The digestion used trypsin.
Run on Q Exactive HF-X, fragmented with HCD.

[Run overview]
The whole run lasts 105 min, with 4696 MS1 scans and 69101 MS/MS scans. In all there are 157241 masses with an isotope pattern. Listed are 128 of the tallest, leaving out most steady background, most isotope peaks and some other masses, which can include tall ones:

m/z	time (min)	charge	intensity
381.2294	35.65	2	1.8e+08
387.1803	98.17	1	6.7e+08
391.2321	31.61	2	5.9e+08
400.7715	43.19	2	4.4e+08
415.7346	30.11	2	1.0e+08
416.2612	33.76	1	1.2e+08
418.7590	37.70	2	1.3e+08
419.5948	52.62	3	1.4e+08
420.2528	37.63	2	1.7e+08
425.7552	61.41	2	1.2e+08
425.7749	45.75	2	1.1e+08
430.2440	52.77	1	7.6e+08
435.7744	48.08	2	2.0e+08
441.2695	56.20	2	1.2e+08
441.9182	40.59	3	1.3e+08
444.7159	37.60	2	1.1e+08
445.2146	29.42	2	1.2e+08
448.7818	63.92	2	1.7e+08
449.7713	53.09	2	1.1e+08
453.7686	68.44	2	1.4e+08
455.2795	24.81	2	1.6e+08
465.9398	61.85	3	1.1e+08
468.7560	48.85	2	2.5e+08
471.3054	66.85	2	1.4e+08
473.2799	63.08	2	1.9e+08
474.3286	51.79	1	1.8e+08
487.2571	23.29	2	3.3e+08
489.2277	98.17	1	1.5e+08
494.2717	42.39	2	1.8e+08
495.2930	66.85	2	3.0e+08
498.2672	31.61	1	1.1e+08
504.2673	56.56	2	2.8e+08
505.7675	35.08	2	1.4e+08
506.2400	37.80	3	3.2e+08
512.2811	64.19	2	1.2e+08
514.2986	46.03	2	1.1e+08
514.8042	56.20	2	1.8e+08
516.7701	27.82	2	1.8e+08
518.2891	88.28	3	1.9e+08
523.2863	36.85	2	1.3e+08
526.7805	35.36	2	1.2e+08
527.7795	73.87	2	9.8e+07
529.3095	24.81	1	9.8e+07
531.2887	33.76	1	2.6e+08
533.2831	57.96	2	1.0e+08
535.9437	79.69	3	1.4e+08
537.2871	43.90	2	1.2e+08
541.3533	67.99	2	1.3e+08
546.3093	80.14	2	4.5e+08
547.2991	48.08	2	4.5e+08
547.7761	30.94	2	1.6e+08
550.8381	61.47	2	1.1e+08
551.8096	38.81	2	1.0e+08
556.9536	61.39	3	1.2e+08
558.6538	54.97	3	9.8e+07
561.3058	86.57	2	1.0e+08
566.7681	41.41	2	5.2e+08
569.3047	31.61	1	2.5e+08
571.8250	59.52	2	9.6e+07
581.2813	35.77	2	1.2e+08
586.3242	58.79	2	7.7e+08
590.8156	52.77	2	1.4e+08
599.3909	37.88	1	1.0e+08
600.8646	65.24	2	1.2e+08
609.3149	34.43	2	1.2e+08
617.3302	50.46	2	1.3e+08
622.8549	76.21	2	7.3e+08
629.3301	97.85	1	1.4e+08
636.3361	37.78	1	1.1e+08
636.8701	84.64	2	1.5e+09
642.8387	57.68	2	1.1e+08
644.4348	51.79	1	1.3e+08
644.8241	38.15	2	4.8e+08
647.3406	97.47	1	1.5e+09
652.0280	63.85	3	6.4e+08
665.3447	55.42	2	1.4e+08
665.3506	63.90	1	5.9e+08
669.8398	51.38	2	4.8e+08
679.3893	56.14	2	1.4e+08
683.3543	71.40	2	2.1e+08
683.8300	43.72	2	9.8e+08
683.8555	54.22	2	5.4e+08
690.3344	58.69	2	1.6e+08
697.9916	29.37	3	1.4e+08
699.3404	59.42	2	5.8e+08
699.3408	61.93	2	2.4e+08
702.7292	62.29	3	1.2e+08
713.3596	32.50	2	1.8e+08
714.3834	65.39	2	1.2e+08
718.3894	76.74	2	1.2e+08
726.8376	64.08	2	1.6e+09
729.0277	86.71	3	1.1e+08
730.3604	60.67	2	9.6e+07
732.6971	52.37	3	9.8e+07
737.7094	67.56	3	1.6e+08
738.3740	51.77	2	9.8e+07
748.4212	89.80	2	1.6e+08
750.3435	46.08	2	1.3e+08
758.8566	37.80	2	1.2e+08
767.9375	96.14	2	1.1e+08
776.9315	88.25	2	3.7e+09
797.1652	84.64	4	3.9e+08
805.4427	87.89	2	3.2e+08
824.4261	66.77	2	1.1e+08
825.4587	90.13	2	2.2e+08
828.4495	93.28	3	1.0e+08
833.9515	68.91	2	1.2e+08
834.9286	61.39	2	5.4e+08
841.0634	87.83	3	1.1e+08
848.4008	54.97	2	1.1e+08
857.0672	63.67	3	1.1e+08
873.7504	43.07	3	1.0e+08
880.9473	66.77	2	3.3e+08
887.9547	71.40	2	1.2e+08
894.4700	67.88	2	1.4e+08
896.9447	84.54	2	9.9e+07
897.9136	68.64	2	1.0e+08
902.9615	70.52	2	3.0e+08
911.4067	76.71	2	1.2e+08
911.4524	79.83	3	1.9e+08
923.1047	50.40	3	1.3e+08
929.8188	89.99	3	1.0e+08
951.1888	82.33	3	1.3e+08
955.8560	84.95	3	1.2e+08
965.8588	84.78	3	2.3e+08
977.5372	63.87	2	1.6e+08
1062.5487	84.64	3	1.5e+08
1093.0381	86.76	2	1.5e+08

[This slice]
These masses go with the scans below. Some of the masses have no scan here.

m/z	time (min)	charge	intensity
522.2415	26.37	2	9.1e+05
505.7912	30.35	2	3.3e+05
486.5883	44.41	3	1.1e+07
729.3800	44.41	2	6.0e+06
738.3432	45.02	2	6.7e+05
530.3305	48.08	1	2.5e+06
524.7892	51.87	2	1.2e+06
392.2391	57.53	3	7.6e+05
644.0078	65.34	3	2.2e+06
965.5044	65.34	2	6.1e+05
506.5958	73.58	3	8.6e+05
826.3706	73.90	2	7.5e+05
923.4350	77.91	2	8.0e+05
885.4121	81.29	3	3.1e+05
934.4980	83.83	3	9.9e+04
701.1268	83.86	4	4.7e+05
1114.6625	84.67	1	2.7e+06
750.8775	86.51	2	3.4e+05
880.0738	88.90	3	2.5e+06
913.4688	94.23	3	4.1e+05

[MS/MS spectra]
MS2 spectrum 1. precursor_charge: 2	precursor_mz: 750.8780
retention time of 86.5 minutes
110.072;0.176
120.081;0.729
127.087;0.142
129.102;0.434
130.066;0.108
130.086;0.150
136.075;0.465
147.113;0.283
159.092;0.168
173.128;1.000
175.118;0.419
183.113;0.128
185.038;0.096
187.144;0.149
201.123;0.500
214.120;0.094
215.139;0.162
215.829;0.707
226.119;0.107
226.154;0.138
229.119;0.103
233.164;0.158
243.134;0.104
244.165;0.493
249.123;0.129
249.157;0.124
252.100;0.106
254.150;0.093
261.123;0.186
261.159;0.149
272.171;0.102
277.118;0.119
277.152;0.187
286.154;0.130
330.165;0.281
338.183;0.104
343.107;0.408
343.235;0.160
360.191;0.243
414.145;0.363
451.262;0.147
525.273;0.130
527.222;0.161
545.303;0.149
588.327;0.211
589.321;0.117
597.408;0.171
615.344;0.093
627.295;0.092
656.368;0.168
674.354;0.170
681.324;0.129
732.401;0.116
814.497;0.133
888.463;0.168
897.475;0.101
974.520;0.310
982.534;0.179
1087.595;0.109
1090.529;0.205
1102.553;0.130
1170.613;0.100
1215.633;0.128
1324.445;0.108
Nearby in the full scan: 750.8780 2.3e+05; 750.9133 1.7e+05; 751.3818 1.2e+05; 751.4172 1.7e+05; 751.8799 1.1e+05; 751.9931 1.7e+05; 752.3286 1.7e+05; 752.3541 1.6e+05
Suggested sequence: (pyro)-QC(cam)AALC(cam)LLHLYR
Confidence: almost certain
Could also be: n/a
Ion assignments: imm. Y = 136.075, y1+ = 175.118, b3+ = 343.107, b4+ = 414.145, y7+ = 974.520, y4+ = 588.327, imm. H = 110.072, b5+ = 527.222, y3+ = 451.262, y6+ = 814.497, y8+ = 1087.595, y2+ = 338.183, y10++ = 615.344

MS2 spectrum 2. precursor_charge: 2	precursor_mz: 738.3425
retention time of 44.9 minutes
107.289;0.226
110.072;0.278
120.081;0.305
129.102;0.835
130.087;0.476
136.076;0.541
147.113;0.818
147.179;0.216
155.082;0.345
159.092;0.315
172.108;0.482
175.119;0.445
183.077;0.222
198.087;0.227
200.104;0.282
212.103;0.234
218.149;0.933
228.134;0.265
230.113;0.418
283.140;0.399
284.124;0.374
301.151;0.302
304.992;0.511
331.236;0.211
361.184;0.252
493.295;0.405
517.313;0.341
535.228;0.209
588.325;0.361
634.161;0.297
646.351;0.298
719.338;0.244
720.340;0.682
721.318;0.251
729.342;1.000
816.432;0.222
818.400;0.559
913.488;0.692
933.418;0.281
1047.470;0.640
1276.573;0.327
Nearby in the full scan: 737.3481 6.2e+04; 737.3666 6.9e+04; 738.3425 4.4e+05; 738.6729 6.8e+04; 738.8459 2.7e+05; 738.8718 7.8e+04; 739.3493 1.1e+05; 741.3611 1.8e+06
Suggested sequence: QATQNDGDEWLAK
Confidence: almost certain
Could also be: n/a
Ion assignments: precursor-H2O++ = 729.342, y2+ = 218.149, y1-H2O+ = 129.102, y1+ = 147.113, y9+ = 1047.470, y7+ = 818.400, a2+ = 172.108, y1-NH3+ = 130.087, int. TQ = 230.113, b3-H2O+ = 283.140, b3-NH3+ = 284.124, y4+ = 517.313, y11+ = 1276.573, imm. W = 159.092, b3+ = 301.151, y5+ = 646.351, b2+ = 200.104, y8+ = 933.418, int. TQ-H2O = 212.103, b2-NH3+ = 183.077, y3+ = 331.236

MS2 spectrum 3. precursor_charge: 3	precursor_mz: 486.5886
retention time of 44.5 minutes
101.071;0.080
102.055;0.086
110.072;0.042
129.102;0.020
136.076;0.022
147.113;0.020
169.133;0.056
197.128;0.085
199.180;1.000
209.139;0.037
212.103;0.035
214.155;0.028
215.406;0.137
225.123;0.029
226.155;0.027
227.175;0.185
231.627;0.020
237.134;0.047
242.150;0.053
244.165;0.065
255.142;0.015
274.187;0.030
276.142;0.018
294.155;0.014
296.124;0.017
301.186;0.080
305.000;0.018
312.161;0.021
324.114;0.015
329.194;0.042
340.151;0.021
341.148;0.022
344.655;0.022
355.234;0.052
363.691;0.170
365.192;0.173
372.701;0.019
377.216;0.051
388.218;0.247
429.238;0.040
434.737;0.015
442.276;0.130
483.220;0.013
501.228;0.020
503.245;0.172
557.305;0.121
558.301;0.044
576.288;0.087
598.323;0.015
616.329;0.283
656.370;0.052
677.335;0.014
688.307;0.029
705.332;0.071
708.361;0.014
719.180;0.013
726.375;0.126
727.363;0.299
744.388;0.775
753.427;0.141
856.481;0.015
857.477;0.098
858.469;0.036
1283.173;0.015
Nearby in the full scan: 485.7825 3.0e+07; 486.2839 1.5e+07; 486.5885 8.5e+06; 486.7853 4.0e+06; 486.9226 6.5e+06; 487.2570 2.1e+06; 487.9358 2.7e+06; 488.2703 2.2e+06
Suggested sequence: HIGAPNDPVDIGPR
Confidence: highly likely
Could also be: n/a
Ion assignments: y7+ = 753.427, y4+ = 442.276, y5+ = 557.305, b7+ = 705.332, y6+ = 656.370, y7++ = 377.216, y3+ = 329.194, imm. H = 110.072, b7-NH3+ = 688.307, b7-NH3++ = 344.655, y2-NH3+ = 255.142, a7+ = 677.335

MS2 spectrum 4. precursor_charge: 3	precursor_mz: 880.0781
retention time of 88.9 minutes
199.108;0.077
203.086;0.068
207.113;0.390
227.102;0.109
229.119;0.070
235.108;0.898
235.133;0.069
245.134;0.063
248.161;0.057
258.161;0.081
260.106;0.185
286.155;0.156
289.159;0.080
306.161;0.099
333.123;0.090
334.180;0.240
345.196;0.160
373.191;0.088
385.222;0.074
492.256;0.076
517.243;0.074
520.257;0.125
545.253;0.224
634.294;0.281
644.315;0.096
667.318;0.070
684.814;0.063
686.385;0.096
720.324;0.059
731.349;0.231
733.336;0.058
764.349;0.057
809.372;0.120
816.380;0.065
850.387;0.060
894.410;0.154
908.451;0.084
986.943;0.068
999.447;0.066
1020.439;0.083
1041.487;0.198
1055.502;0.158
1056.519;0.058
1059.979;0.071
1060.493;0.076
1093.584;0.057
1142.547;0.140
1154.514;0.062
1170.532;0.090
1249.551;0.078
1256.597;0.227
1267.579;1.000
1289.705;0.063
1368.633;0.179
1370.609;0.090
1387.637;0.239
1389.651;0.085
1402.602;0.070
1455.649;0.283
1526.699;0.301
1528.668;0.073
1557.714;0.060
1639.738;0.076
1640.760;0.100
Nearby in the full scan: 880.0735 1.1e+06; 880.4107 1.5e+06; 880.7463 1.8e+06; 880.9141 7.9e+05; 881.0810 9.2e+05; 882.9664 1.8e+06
Suggested sequence: YAVWFGGSMLASTPEFYSVC(cam)HTK
Confidence: almost certain
Could also be: n/a
Ion assignments: y10+ = 1267.579, b2+ = 235.108, a2+ = 207.113, y13+ = 1526.699, y12+ = 1455.649, y10++ = 634.294, b3+ = 334.180, y6+ = 731.349, y4+ = 545.253, y8+ = 1041.487, int. VC(cam) = 260.106, y11+ = 1368.633, int. VW = 286.155, y7+ = 894.410, b4+ = 520.257, int. PE = 227.102, y5+ = 644.315, y9+ = 1170.532, int. GGSM = 333.123, int. VW-CO = 258.161, y10-H2O+ = 1249.551, int. TP = 199.108, y3+ = 385.222, y19++ = 1059.979, b5+ = 667.318, b9+ = 999.447, y11++ = 684.814, int. ML = 245.134, b8-H2O+ = 850.387, y2+ = 248.161

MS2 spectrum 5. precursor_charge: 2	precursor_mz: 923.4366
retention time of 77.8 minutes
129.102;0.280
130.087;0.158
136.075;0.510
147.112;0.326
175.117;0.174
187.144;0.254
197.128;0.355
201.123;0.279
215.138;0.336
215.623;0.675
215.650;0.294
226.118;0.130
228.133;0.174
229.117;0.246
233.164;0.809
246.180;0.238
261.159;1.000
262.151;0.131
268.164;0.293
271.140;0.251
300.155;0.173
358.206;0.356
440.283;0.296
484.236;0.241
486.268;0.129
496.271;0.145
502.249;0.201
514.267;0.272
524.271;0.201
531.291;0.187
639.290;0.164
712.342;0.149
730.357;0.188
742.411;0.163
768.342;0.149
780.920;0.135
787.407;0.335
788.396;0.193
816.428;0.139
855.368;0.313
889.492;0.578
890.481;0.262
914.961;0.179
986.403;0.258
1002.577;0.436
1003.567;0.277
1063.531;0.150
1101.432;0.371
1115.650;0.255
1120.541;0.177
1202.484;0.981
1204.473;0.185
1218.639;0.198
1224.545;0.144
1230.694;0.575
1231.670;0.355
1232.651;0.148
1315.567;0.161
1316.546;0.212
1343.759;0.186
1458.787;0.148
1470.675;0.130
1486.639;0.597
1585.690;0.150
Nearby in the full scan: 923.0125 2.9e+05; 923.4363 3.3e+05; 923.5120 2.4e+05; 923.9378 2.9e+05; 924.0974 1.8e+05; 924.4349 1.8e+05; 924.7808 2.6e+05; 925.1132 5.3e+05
Suggested sequence: LFVGNITDMSEDEFTK
Confidence: almost certain
Could also be: n/a
Ion assignments: b2+ = 261.159, y10+ = 1202.484, a2+ = 233.164, y13+ = 1486.639, y9+ = 1101.432, y1+ = 147.112, y7+ = 855.368, y1-H2O+ = 129.102, b5-NH3+ = 514.267, y8+ = 986.403, int. VGN = 271.140, y4+ = 524.271, b5+ = 531.291, y5+ = 639.290, y11+ = 1315.567, y1-NH3+ = 130.087, y14+ = 1585.690, y6+ = 768.342

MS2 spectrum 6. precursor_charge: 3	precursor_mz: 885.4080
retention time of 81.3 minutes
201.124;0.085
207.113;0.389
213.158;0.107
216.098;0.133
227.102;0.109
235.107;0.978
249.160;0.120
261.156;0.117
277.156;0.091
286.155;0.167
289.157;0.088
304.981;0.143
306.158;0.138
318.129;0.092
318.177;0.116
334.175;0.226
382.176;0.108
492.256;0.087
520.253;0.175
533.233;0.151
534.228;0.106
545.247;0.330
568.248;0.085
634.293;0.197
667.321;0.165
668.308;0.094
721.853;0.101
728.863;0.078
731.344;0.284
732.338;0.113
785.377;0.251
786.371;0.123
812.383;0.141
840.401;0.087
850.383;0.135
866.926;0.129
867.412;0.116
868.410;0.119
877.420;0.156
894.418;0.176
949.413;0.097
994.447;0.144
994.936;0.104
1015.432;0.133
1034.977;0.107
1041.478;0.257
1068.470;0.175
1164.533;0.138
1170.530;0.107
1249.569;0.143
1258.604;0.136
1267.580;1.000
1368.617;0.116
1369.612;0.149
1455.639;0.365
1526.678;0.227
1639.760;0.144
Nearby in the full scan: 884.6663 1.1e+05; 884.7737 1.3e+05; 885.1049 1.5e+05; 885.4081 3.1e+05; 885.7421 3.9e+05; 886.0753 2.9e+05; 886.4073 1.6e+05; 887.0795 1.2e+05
Relative to scan 4, the neutral mass is about 15.99 Da heavier. Shared peaks include scan 4's y7+, y8+, y9+, y10+, y10++, y11+, y12+ and y13+. Shifted by that mass: that scan's b9+ to 1015.432.
Suggested sequence: YAVWFGGSM(ox)LASTPEFYSVC(cam)HTK
Confidence: almost certain
Could also be: n/a
Ion assignments: y10+ = 1267.580, b2+ = 235.107, a2+ = 207.113, y12+ = 1455.639, y4+ = 545.247, y6+ = 731.344, y8+ = 1041.478, y13+ = 1526.678, b3+ = 334.175, y10++ = 634.293, y7+ = 894.418, b4+ = 520.253, int. VW = 286.155, b5+ = 667.321, b13-H2O+ = 1369.612, y14+ = 1639.760, y18++ = 994.447, y10-H2O+ = 1249.569, b8-H2O+ = 850.383, b9+ = 1015.432, b8+ = 868.410, y11+ = 1368.617, int. PE = 227.102, y9+ = 1170.530, a4+ = 492.256, a8+ = 840.401

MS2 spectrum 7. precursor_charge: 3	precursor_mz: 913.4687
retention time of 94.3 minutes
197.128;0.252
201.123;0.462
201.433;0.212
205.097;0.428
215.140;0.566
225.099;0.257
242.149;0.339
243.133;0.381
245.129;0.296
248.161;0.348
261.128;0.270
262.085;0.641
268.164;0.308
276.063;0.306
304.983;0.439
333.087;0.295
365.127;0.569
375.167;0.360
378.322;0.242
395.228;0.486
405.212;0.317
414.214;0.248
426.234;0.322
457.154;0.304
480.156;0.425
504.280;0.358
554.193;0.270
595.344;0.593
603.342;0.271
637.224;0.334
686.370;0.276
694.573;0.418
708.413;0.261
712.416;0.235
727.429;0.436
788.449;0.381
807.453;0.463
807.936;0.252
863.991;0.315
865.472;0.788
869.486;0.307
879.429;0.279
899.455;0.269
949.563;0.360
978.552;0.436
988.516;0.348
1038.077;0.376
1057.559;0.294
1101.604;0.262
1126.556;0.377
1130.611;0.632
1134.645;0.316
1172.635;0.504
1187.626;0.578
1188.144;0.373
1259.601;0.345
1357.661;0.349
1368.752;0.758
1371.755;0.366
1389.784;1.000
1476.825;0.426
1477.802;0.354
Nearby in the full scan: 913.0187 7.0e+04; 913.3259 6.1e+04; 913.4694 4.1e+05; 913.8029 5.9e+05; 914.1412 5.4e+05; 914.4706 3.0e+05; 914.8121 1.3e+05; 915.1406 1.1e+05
Suggested sequence: FGC(cam)DGQALYLHSPTELQLLSIFTK
Confidence: almost certain
Could also be: n/a
Ion assignments: y12+ = 1389.784, y5+ = 595.344, y21++ = 1187.626, b3+ = 365.127, y3+ = 395.228, y14++ = 807.453, b2+ = 205.097, y13+ = 1476.825, b4+ = 480.156, y8+ = 949.563, y2+ = 248.161, y15++ = 863.991, int. GC(cam)D = 333.087, y19++ = 1101.604, int. YLH = 414.214

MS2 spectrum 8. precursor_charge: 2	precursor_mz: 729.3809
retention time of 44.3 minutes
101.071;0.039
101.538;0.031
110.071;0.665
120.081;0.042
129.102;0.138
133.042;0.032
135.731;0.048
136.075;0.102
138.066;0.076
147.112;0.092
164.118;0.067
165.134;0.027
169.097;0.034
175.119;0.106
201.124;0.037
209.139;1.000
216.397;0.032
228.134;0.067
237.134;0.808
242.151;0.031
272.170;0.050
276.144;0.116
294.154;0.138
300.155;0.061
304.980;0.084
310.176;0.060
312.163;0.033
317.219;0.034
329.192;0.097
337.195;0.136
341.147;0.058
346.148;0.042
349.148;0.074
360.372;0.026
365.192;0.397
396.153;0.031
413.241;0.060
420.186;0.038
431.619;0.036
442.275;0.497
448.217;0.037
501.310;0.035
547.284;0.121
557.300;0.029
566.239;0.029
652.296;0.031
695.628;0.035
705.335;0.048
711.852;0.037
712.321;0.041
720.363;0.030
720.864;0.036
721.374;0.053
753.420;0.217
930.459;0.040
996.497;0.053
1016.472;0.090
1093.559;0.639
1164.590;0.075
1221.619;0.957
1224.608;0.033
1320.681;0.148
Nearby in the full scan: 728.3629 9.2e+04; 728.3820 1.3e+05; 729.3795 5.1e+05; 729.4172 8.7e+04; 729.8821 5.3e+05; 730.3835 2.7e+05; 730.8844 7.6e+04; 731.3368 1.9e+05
The same neutral mass as scan 3, in a different charge state and at about the same time. The peaks in common include that scan's b7+, y3+, y4+, y5+ and y7+.
Suggested sequence: HIGAPNDPVDIGPR
Confidence: almost certain
Could also be: n/a
Ion assignments: imm. H = 110.071, y4+ = 442.275, y7+ = 753.420, y13+ = 1320.681, y1+ = 175.119, y3+ = 329.192, b10+ = 1016.472, y2+ = 272.170, b7+ = 705.335, precursor-NH3++ = 720.864, y3-NH3+ = 312.163, precursor-H2O++ = 720.363, y5+ = 557.300

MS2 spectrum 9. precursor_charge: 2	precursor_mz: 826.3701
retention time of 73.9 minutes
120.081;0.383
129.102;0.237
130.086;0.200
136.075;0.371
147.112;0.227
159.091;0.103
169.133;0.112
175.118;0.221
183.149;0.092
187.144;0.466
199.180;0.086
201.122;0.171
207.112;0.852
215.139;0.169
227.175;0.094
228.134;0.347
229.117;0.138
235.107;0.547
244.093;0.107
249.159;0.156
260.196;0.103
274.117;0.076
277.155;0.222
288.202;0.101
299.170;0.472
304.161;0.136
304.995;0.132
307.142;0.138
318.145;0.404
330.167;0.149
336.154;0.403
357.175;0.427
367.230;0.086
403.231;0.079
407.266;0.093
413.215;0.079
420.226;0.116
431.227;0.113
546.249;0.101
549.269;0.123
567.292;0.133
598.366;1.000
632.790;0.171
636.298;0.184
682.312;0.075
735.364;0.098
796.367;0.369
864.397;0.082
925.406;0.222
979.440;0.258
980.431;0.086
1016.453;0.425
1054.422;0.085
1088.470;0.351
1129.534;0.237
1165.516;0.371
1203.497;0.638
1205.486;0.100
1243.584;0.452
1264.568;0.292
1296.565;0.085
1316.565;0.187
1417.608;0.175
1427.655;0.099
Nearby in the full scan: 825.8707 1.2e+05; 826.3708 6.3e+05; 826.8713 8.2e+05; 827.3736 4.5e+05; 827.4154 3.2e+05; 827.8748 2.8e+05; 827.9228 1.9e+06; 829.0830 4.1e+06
Suggested sequence: SFTIDYENDC(cam)FLK
Confidence: almost certain
Could also be: n/a
Ion assignments: a2+ = 207.112, y9+ = 1203.497, b2+ = 235.107, int. TI-CO = 187.144, b3-H2O+ = 318.145, b3+ = 336.154, imm. F = 120.081, imm. Y = 136.075, y6+ = 796.367, y8+ = 1088.470, y1-H2O+ = 129.102, y1+ = 147.112, y7+ = 925.406, y1-NH3+ = 130.086, y10+ = 1316.565, int. ID-CO = 201.122, int. TI = 215.139, int. TID = 330.167, int. ID = 229.117, y4+ = 567.292, b4-H2O+ = 431.227, int. EN = 244.093, y2+ = 260.196, b5-H2O+ = 546.249, y3+ = 407.266

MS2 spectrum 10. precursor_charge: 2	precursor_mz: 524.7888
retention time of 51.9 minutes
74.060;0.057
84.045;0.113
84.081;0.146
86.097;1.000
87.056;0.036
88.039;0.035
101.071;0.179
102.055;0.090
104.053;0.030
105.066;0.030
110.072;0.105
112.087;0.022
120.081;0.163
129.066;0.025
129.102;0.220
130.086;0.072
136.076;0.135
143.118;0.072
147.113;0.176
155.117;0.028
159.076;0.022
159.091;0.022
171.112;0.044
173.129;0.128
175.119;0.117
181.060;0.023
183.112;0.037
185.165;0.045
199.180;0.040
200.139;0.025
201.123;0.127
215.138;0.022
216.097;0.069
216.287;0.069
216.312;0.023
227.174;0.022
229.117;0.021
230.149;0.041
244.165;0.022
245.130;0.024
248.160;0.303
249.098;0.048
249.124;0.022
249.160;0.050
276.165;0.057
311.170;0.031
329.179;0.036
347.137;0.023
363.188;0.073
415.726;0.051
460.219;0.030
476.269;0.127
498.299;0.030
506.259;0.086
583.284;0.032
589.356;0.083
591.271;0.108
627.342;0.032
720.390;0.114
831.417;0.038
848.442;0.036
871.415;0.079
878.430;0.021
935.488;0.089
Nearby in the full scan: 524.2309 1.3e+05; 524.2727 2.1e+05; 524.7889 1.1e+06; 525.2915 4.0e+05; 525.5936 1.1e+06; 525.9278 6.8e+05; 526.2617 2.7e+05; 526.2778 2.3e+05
Suggested sequence: LSQMILDTK
Confidence: almost certain
Could also be: n/a
Ion assignments: imm. L/I = 86.097, y2+ = 248.160, y1-H2O+ = 129.102, imm. Q = 101.071, y1+ = 147.113, imm. K-NH3 = 84.081, a2+ = 173.129, y4+ = 476.269, b2+ = 201.123, y6+ = 720.390, imm. Q-NH3 = 84.045, y8+ = 935.488, y5+ = 589.356, y3+ = 363.188, y1-NH3+ = 130.086, int. SQ = 216.097, imm. T = 74.060, y7-H2O++ = 415.726, y2-H2O+ = 230.149, int. IL-CO = 199.180, y7-NH3+ = 831.417, b2-H2O+ = 183.112, y7+ = 848.442, b3+ = 329.179, imm. D = 88.039, b3-H2O+ = 311.170, imm. M = 104.053, b4+ = 460.219, int. MI = 245.130, int. SQM = 347.137, int. IL = 227.174, int. LD = 229.117

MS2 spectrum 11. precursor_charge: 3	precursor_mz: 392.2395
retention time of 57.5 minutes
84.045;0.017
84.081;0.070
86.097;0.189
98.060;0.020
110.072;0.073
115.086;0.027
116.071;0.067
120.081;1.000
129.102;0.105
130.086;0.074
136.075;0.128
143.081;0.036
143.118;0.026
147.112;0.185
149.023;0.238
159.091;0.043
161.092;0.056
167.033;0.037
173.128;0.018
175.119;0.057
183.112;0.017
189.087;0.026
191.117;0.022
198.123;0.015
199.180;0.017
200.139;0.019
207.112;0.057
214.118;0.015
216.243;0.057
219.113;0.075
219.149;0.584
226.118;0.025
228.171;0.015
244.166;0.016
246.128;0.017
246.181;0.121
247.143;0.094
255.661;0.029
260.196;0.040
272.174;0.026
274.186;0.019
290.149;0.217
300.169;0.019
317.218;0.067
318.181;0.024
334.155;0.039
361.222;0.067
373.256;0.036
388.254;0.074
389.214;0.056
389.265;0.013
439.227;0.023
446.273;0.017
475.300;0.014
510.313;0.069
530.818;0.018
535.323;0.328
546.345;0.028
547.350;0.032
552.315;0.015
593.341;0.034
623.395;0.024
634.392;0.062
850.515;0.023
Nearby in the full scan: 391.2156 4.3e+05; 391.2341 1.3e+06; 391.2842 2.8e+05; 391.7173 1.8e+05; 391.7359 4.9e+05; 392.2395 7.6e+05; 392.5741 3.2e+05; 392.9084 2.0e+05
Suggested sequence: PQVNLLHVVR
Confidence: highly likely
Could also be: n/a
Ion assignments: imm. L/I = 86.097, y4-NH3++ = 247.143, imm. H = 110.072, y4+ = 510.313, y1+ = 175.119, y3+ = 373.256, y4++ = 255.661, b2+ = 226.118, y5+ = 623.395, y7+ = 850.515, b4+ = 439.227, y2+ = 274.186, y9-NH3++ = 530.818, imm. Q-NH3 = 84.045, b5+ = 552.315, a2+ = 198.123, y8++ = 475.300

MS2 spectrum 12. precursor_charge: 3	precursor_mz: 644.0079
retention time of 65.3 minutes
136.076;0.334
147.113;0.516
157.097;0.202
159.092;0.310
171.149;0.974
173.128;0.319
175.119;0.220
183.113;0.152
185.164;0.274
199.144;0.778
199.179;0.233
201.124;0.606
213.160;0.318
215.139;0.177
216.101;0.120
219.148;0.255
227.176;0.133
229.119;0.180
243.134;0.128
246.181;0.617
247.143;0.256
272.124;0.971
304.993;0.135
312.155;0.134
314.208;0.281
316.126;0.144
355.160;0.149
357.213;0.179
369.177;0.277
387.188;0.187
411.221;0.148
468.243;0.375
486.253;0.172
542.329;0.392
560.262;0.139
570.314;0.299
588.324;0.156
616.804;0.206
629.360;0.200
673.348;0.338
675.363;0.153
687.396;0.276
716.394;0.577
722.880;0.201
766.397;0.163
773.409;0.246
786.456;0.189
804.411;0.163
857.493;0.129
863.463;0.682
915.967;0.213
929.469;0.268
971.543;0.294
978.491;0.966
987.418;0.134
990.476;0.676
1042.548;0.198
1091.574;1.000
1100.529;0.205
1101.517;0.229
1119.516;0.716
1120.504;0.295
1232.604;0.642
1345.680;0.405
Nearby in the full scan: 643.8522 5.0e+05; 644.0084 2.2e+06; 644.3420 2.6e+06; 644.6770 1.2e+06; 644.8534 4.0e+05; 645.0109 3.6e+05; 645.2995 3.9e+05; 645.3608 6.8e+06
Suggested sequence: VGDLTVIIEGEEGKEDVK
Confidence: almost certain
Could also be: n/a
Ion assignments: b3+ = 272.124, y10+ = 1119.516, y9+ = 990.476, y11+ = 1232.604, y2+ = 246.181, y1+ = 147.113, y12+ = 1345.680, b5-H2O+ = 468.243, y12++ = 673.348, int. LTV = 314.208, y14++ = 773.409, y10-H2O+ = 1101.517, y17++ = 915.967, y11++ = 616.804, b2+ = 157.097, y13++ = 722.880, int. GDLT = 387.188, b5+ = 486.253, y7+ = 804.411, y6+ = 675.363, y10++ = 560.262

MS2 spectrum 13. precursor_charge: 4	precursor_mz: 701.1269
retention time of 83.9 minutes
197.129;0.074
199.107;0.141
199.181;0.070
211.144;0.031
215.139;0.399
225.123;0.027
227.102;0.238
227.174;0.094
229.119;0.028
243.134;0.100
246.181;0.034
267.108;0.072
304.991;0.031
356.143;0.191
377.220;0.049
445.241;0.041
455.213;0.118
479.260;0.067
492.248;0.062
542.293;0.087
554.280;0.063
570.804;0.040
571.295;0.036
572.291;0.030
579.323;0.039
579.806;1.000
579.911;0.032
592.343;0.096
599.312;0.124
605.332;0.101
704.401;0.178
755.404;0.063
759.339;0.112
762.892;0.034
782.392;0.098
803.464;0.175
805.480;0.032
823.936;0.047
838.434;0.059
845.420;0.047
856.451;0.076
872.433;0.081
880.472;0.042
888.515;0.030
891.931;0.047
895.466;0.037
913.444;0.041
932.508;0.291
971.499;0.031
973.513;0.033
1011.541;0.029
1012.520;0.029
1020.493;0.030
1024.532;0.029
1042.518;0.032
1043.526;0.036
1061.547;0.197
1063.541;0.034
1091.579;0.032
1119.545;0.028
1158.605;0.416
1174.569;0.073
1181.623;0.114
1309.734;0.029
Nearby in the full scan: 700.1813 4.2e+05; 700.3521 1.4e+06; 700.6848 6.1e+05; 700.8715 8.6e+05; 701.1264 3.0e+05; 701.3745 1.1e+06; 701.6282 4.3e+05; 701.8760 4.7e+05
Suggested sequence: HEVLLYTWLAEHKPLVLC(cam)GPPGSGK
Confidence: almost certain
Could also be: n/a
Ion assignments: y7+ = 599.312, y12+ = 1181.623, y8+ = 759.339, b5+ = 592.343, y6+ = 542.293, y9+ = 872.433, b7+ = 856.451, b2+ = 267.108, b4+ = 479.260, b6+ = 755.404, b7-H2O+ = 838.434, y16++ = 823.936, y17++ = 880.472, y5+ = 445.241, b8+ M+1 = 1043.526, y18++ = 973.513, b8+ = 1042.518, y10+ = 971.499, b8-H2O+ = 1024.532, y13+ = 1309.734
Probable co-eluting peptide: EIPEEVVLDMVK/2 at m/z 700.87, with b2+ = 243.134, y2+ = 246.181, y3+ = 377.220, y4+ = 492.248, y5+ = 605.332, y6+ = 704.401, y7+ = 803.464, y8+ = 932.508, y9+ = 1061.547, y10+ = 1158.605

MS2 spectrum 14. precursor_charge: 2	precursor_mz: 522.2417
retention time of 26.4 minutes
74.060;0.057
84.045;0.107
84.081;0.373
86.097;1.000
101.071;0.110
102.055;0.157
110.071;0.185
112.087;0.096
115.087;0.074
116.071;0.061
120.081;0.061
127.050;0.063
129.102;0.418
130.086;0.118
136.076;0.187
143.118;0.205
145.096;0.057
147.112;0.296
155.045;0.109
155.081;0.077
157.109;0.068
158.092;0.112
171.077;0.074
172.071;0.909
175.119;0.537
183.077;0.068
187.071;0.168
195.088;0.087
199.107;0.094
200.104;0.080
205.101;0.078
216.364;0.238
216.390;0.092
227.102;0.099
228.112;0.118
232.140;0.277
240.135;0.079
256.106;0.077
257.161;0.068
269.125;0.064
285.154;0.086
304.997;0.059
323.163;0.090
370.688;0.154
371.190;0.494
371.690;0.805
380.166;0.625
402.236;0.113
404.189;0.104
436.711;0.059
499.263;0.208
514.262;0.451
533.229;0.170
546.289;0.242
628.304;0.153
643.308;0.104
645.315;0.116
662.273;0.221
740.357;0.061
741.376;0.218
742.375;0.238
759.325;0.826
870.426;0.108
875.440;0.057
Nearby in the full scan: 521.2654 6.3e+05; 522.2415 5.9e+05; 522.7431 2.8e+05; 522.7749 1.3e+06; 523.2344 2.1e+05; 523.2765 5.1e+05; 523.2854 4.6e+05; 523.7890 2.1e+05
Suggested sequence: GNLPEEGDGR
Confidence: almost certain
Could also be: n/a
Ion assignments: imm. L/I = 86.097, b2+ = 172.071, y7+ = 759.325, y7++ = 380.166, y1+ = 175.119, y2+ = 232.140, y6+ = 662.273, y5+ = 533.229, imm. E = 102.055, y1-NH3+ = 158.092, b2-NH3+ = 155.045, imm. E-H2O = 84.045, y4+ = 404.189, imm. R-NH3 = 112.087, b3+ = 285.154, y1-H2O+ = 157.109, a3+ = 257.161, y8++ = 436.711

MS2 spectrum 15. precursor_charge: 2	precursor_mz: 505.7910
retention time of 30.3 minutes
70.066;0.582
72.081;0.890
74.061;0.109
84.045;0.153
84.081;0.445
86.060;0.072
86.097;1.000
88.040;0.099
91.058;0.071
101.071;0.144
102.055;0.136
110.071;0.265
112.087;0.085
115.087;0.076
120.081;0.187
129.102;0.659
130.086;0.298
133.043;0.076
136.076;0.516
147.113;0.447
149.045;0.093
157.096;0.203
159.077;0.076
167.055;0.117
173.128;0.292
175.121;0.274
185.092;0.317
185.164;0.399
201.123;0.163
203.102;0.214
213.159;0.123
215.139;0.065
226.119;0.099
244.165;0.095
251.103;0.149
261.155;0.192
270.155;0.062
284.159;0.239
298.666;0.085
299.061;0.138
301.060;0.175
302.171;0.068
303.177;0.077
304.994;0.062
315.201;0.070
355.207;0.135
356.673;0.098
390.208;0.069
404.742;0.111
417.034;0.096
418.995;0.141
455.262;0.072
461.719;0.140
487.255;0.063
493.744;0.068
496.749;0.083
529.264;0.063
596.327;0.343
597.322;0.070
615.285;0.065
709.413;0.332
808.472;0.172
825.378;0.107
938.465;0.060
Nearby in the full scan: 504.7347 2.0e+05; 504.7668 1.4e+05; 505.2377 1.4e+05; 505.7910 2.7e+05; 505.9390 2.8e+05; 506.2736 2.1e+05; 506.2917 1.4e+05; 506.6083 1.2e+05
Suggested sequence: TTVLGHVQR
Confidence: almost certain
Could also be: n/a
Ion assignments: imm. L/I = 86.097, imm. V = 72.081, y5+ = 596.327, y6+ = 709.413, b2-H2O+ = 185.092, y1+ = 175.121, imm. H = 110.071, b3-H2O+ = 284.159, b2+ = 203.102, y7+ = 808.472, imm. Q-NH3 = 84.045, imm. Q = 101.071, y6++ = 355.207, y7++ = 404.742, a1+ = 74.061, imm. R-NH3 = 112.087, y5++ = 298.666, y2+ = 303.177, y8++ = 455.262, b3+ = 302.171, y4++ = 270.155

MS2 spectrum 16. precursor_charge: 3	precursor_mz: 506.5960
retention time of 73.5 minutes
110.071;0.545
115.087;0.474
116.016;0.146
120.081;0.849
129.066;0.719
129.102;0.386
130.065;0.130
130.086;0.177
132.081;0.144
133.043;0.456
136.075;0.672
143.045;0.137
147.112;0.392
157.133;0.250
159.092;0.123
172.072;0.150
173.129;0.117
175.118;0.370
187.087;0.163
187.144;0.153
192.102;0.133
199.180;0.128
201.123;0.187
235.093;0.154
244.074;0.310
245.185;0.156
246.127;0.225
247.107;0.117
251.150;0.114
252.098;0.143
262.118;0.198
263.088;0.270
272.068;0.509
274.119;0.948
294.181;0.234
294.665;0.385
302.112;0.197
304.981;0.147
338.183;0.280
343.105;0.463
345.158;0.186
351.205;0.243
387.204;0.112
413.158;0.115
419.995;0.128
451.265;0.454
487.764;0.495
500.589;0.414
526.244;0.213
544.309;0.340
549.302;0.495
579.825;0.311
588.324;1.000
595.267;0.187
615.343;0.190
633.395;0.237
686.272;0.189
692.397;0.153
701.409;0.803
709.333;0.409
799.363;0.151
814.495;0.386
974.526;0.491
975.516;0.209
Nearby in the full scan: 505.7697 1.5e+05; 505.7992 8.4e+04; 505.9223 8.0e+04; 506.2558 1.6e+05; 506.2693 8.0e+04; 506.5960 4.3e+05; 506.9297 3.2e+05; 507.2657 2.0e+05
Compared with scan 1, this peptide measures about 17.02 Da heavier. The peaks in common include scan 1's y1+, y2+, y3+, y4+, y6+, y7+ and y10++.
Suggested sequence: QC(cam)AALC(cam)LLHLYR
Confidence: almost certain
Could also be: n/a
Ion assignments: y4+ = 588.324, int. LC(cam) = 274.119, y5+ = 701.409, imm. Y = 136.075, imm. H = 110.071, b2-NH3+ = 272.068, y7++ = 487.764, y7+ = 974.526, b3-NH3+ = 343.105, imm. C(cam) = 133.043, y3+ = 451.265, precursor-H2O+++ = 500.589, y6+ = 814.495, y4++ = 294.665, y1+ = 175.118, y8++ = 544.309, y9++ = 579.825, y2+ = 338.183, y5++ = 351.205, int. LC(cam)-CO = 246.127, b5-H2O+ = 526.244, y10++ = 615.343, b6-H2O+ = 686.272, int. ALC(cam) = 345.158, b7-H2O+ = 799.363, b4-H2O+ = 413.158, int. LH = 251.150, int. LC(cam)L = 387.204

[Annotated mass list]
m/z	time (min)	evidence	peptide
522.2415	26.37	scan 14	GNLPEEGDGR
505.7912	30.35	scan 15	TTVLGHVQR
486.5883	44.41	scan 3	HIGAPNDPVDIGPR
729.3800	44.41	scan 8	HIGAPNDPVDIGPR
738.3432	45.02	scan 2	QATQNDGDEWLAK
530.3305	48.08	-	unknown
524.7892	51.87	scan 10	LSQMILDTK
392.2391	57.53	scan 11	PQVNLLHVVR
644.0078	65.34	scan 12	VGDLTVIIEGEEGKEDVK
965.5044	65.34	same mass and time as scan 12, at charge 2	VGDLTVIIEGEEGKEDVK
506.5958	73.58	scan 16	QC(cam)AALC(cam)LLHLYR
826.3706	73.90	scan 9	SFTIDYENDC(cam)FLK
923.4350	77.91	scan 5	LFVGNITDMSEDEFTK
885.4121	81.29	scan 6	YAVWFGGSM(ox)LASTPEFYSVC(cam)HTK
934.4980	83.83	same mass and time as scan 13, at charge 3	HEVLLYTWLAEHKPLVLC(cam)GPPGSGK
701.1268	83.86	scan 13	HEVLLYTWLAEHKPLVLC(cam)GPPGSGK
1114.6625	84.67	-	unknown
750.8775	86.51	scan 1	(pyro)-QC(cam)AALC(cam)LLHLYR
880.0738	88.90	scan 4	YAVWFGGSMLASTPEFYSVC(cam)HTK
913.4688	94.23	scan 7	FGC(cam)DGQALYLHSPTELQLLSIFTK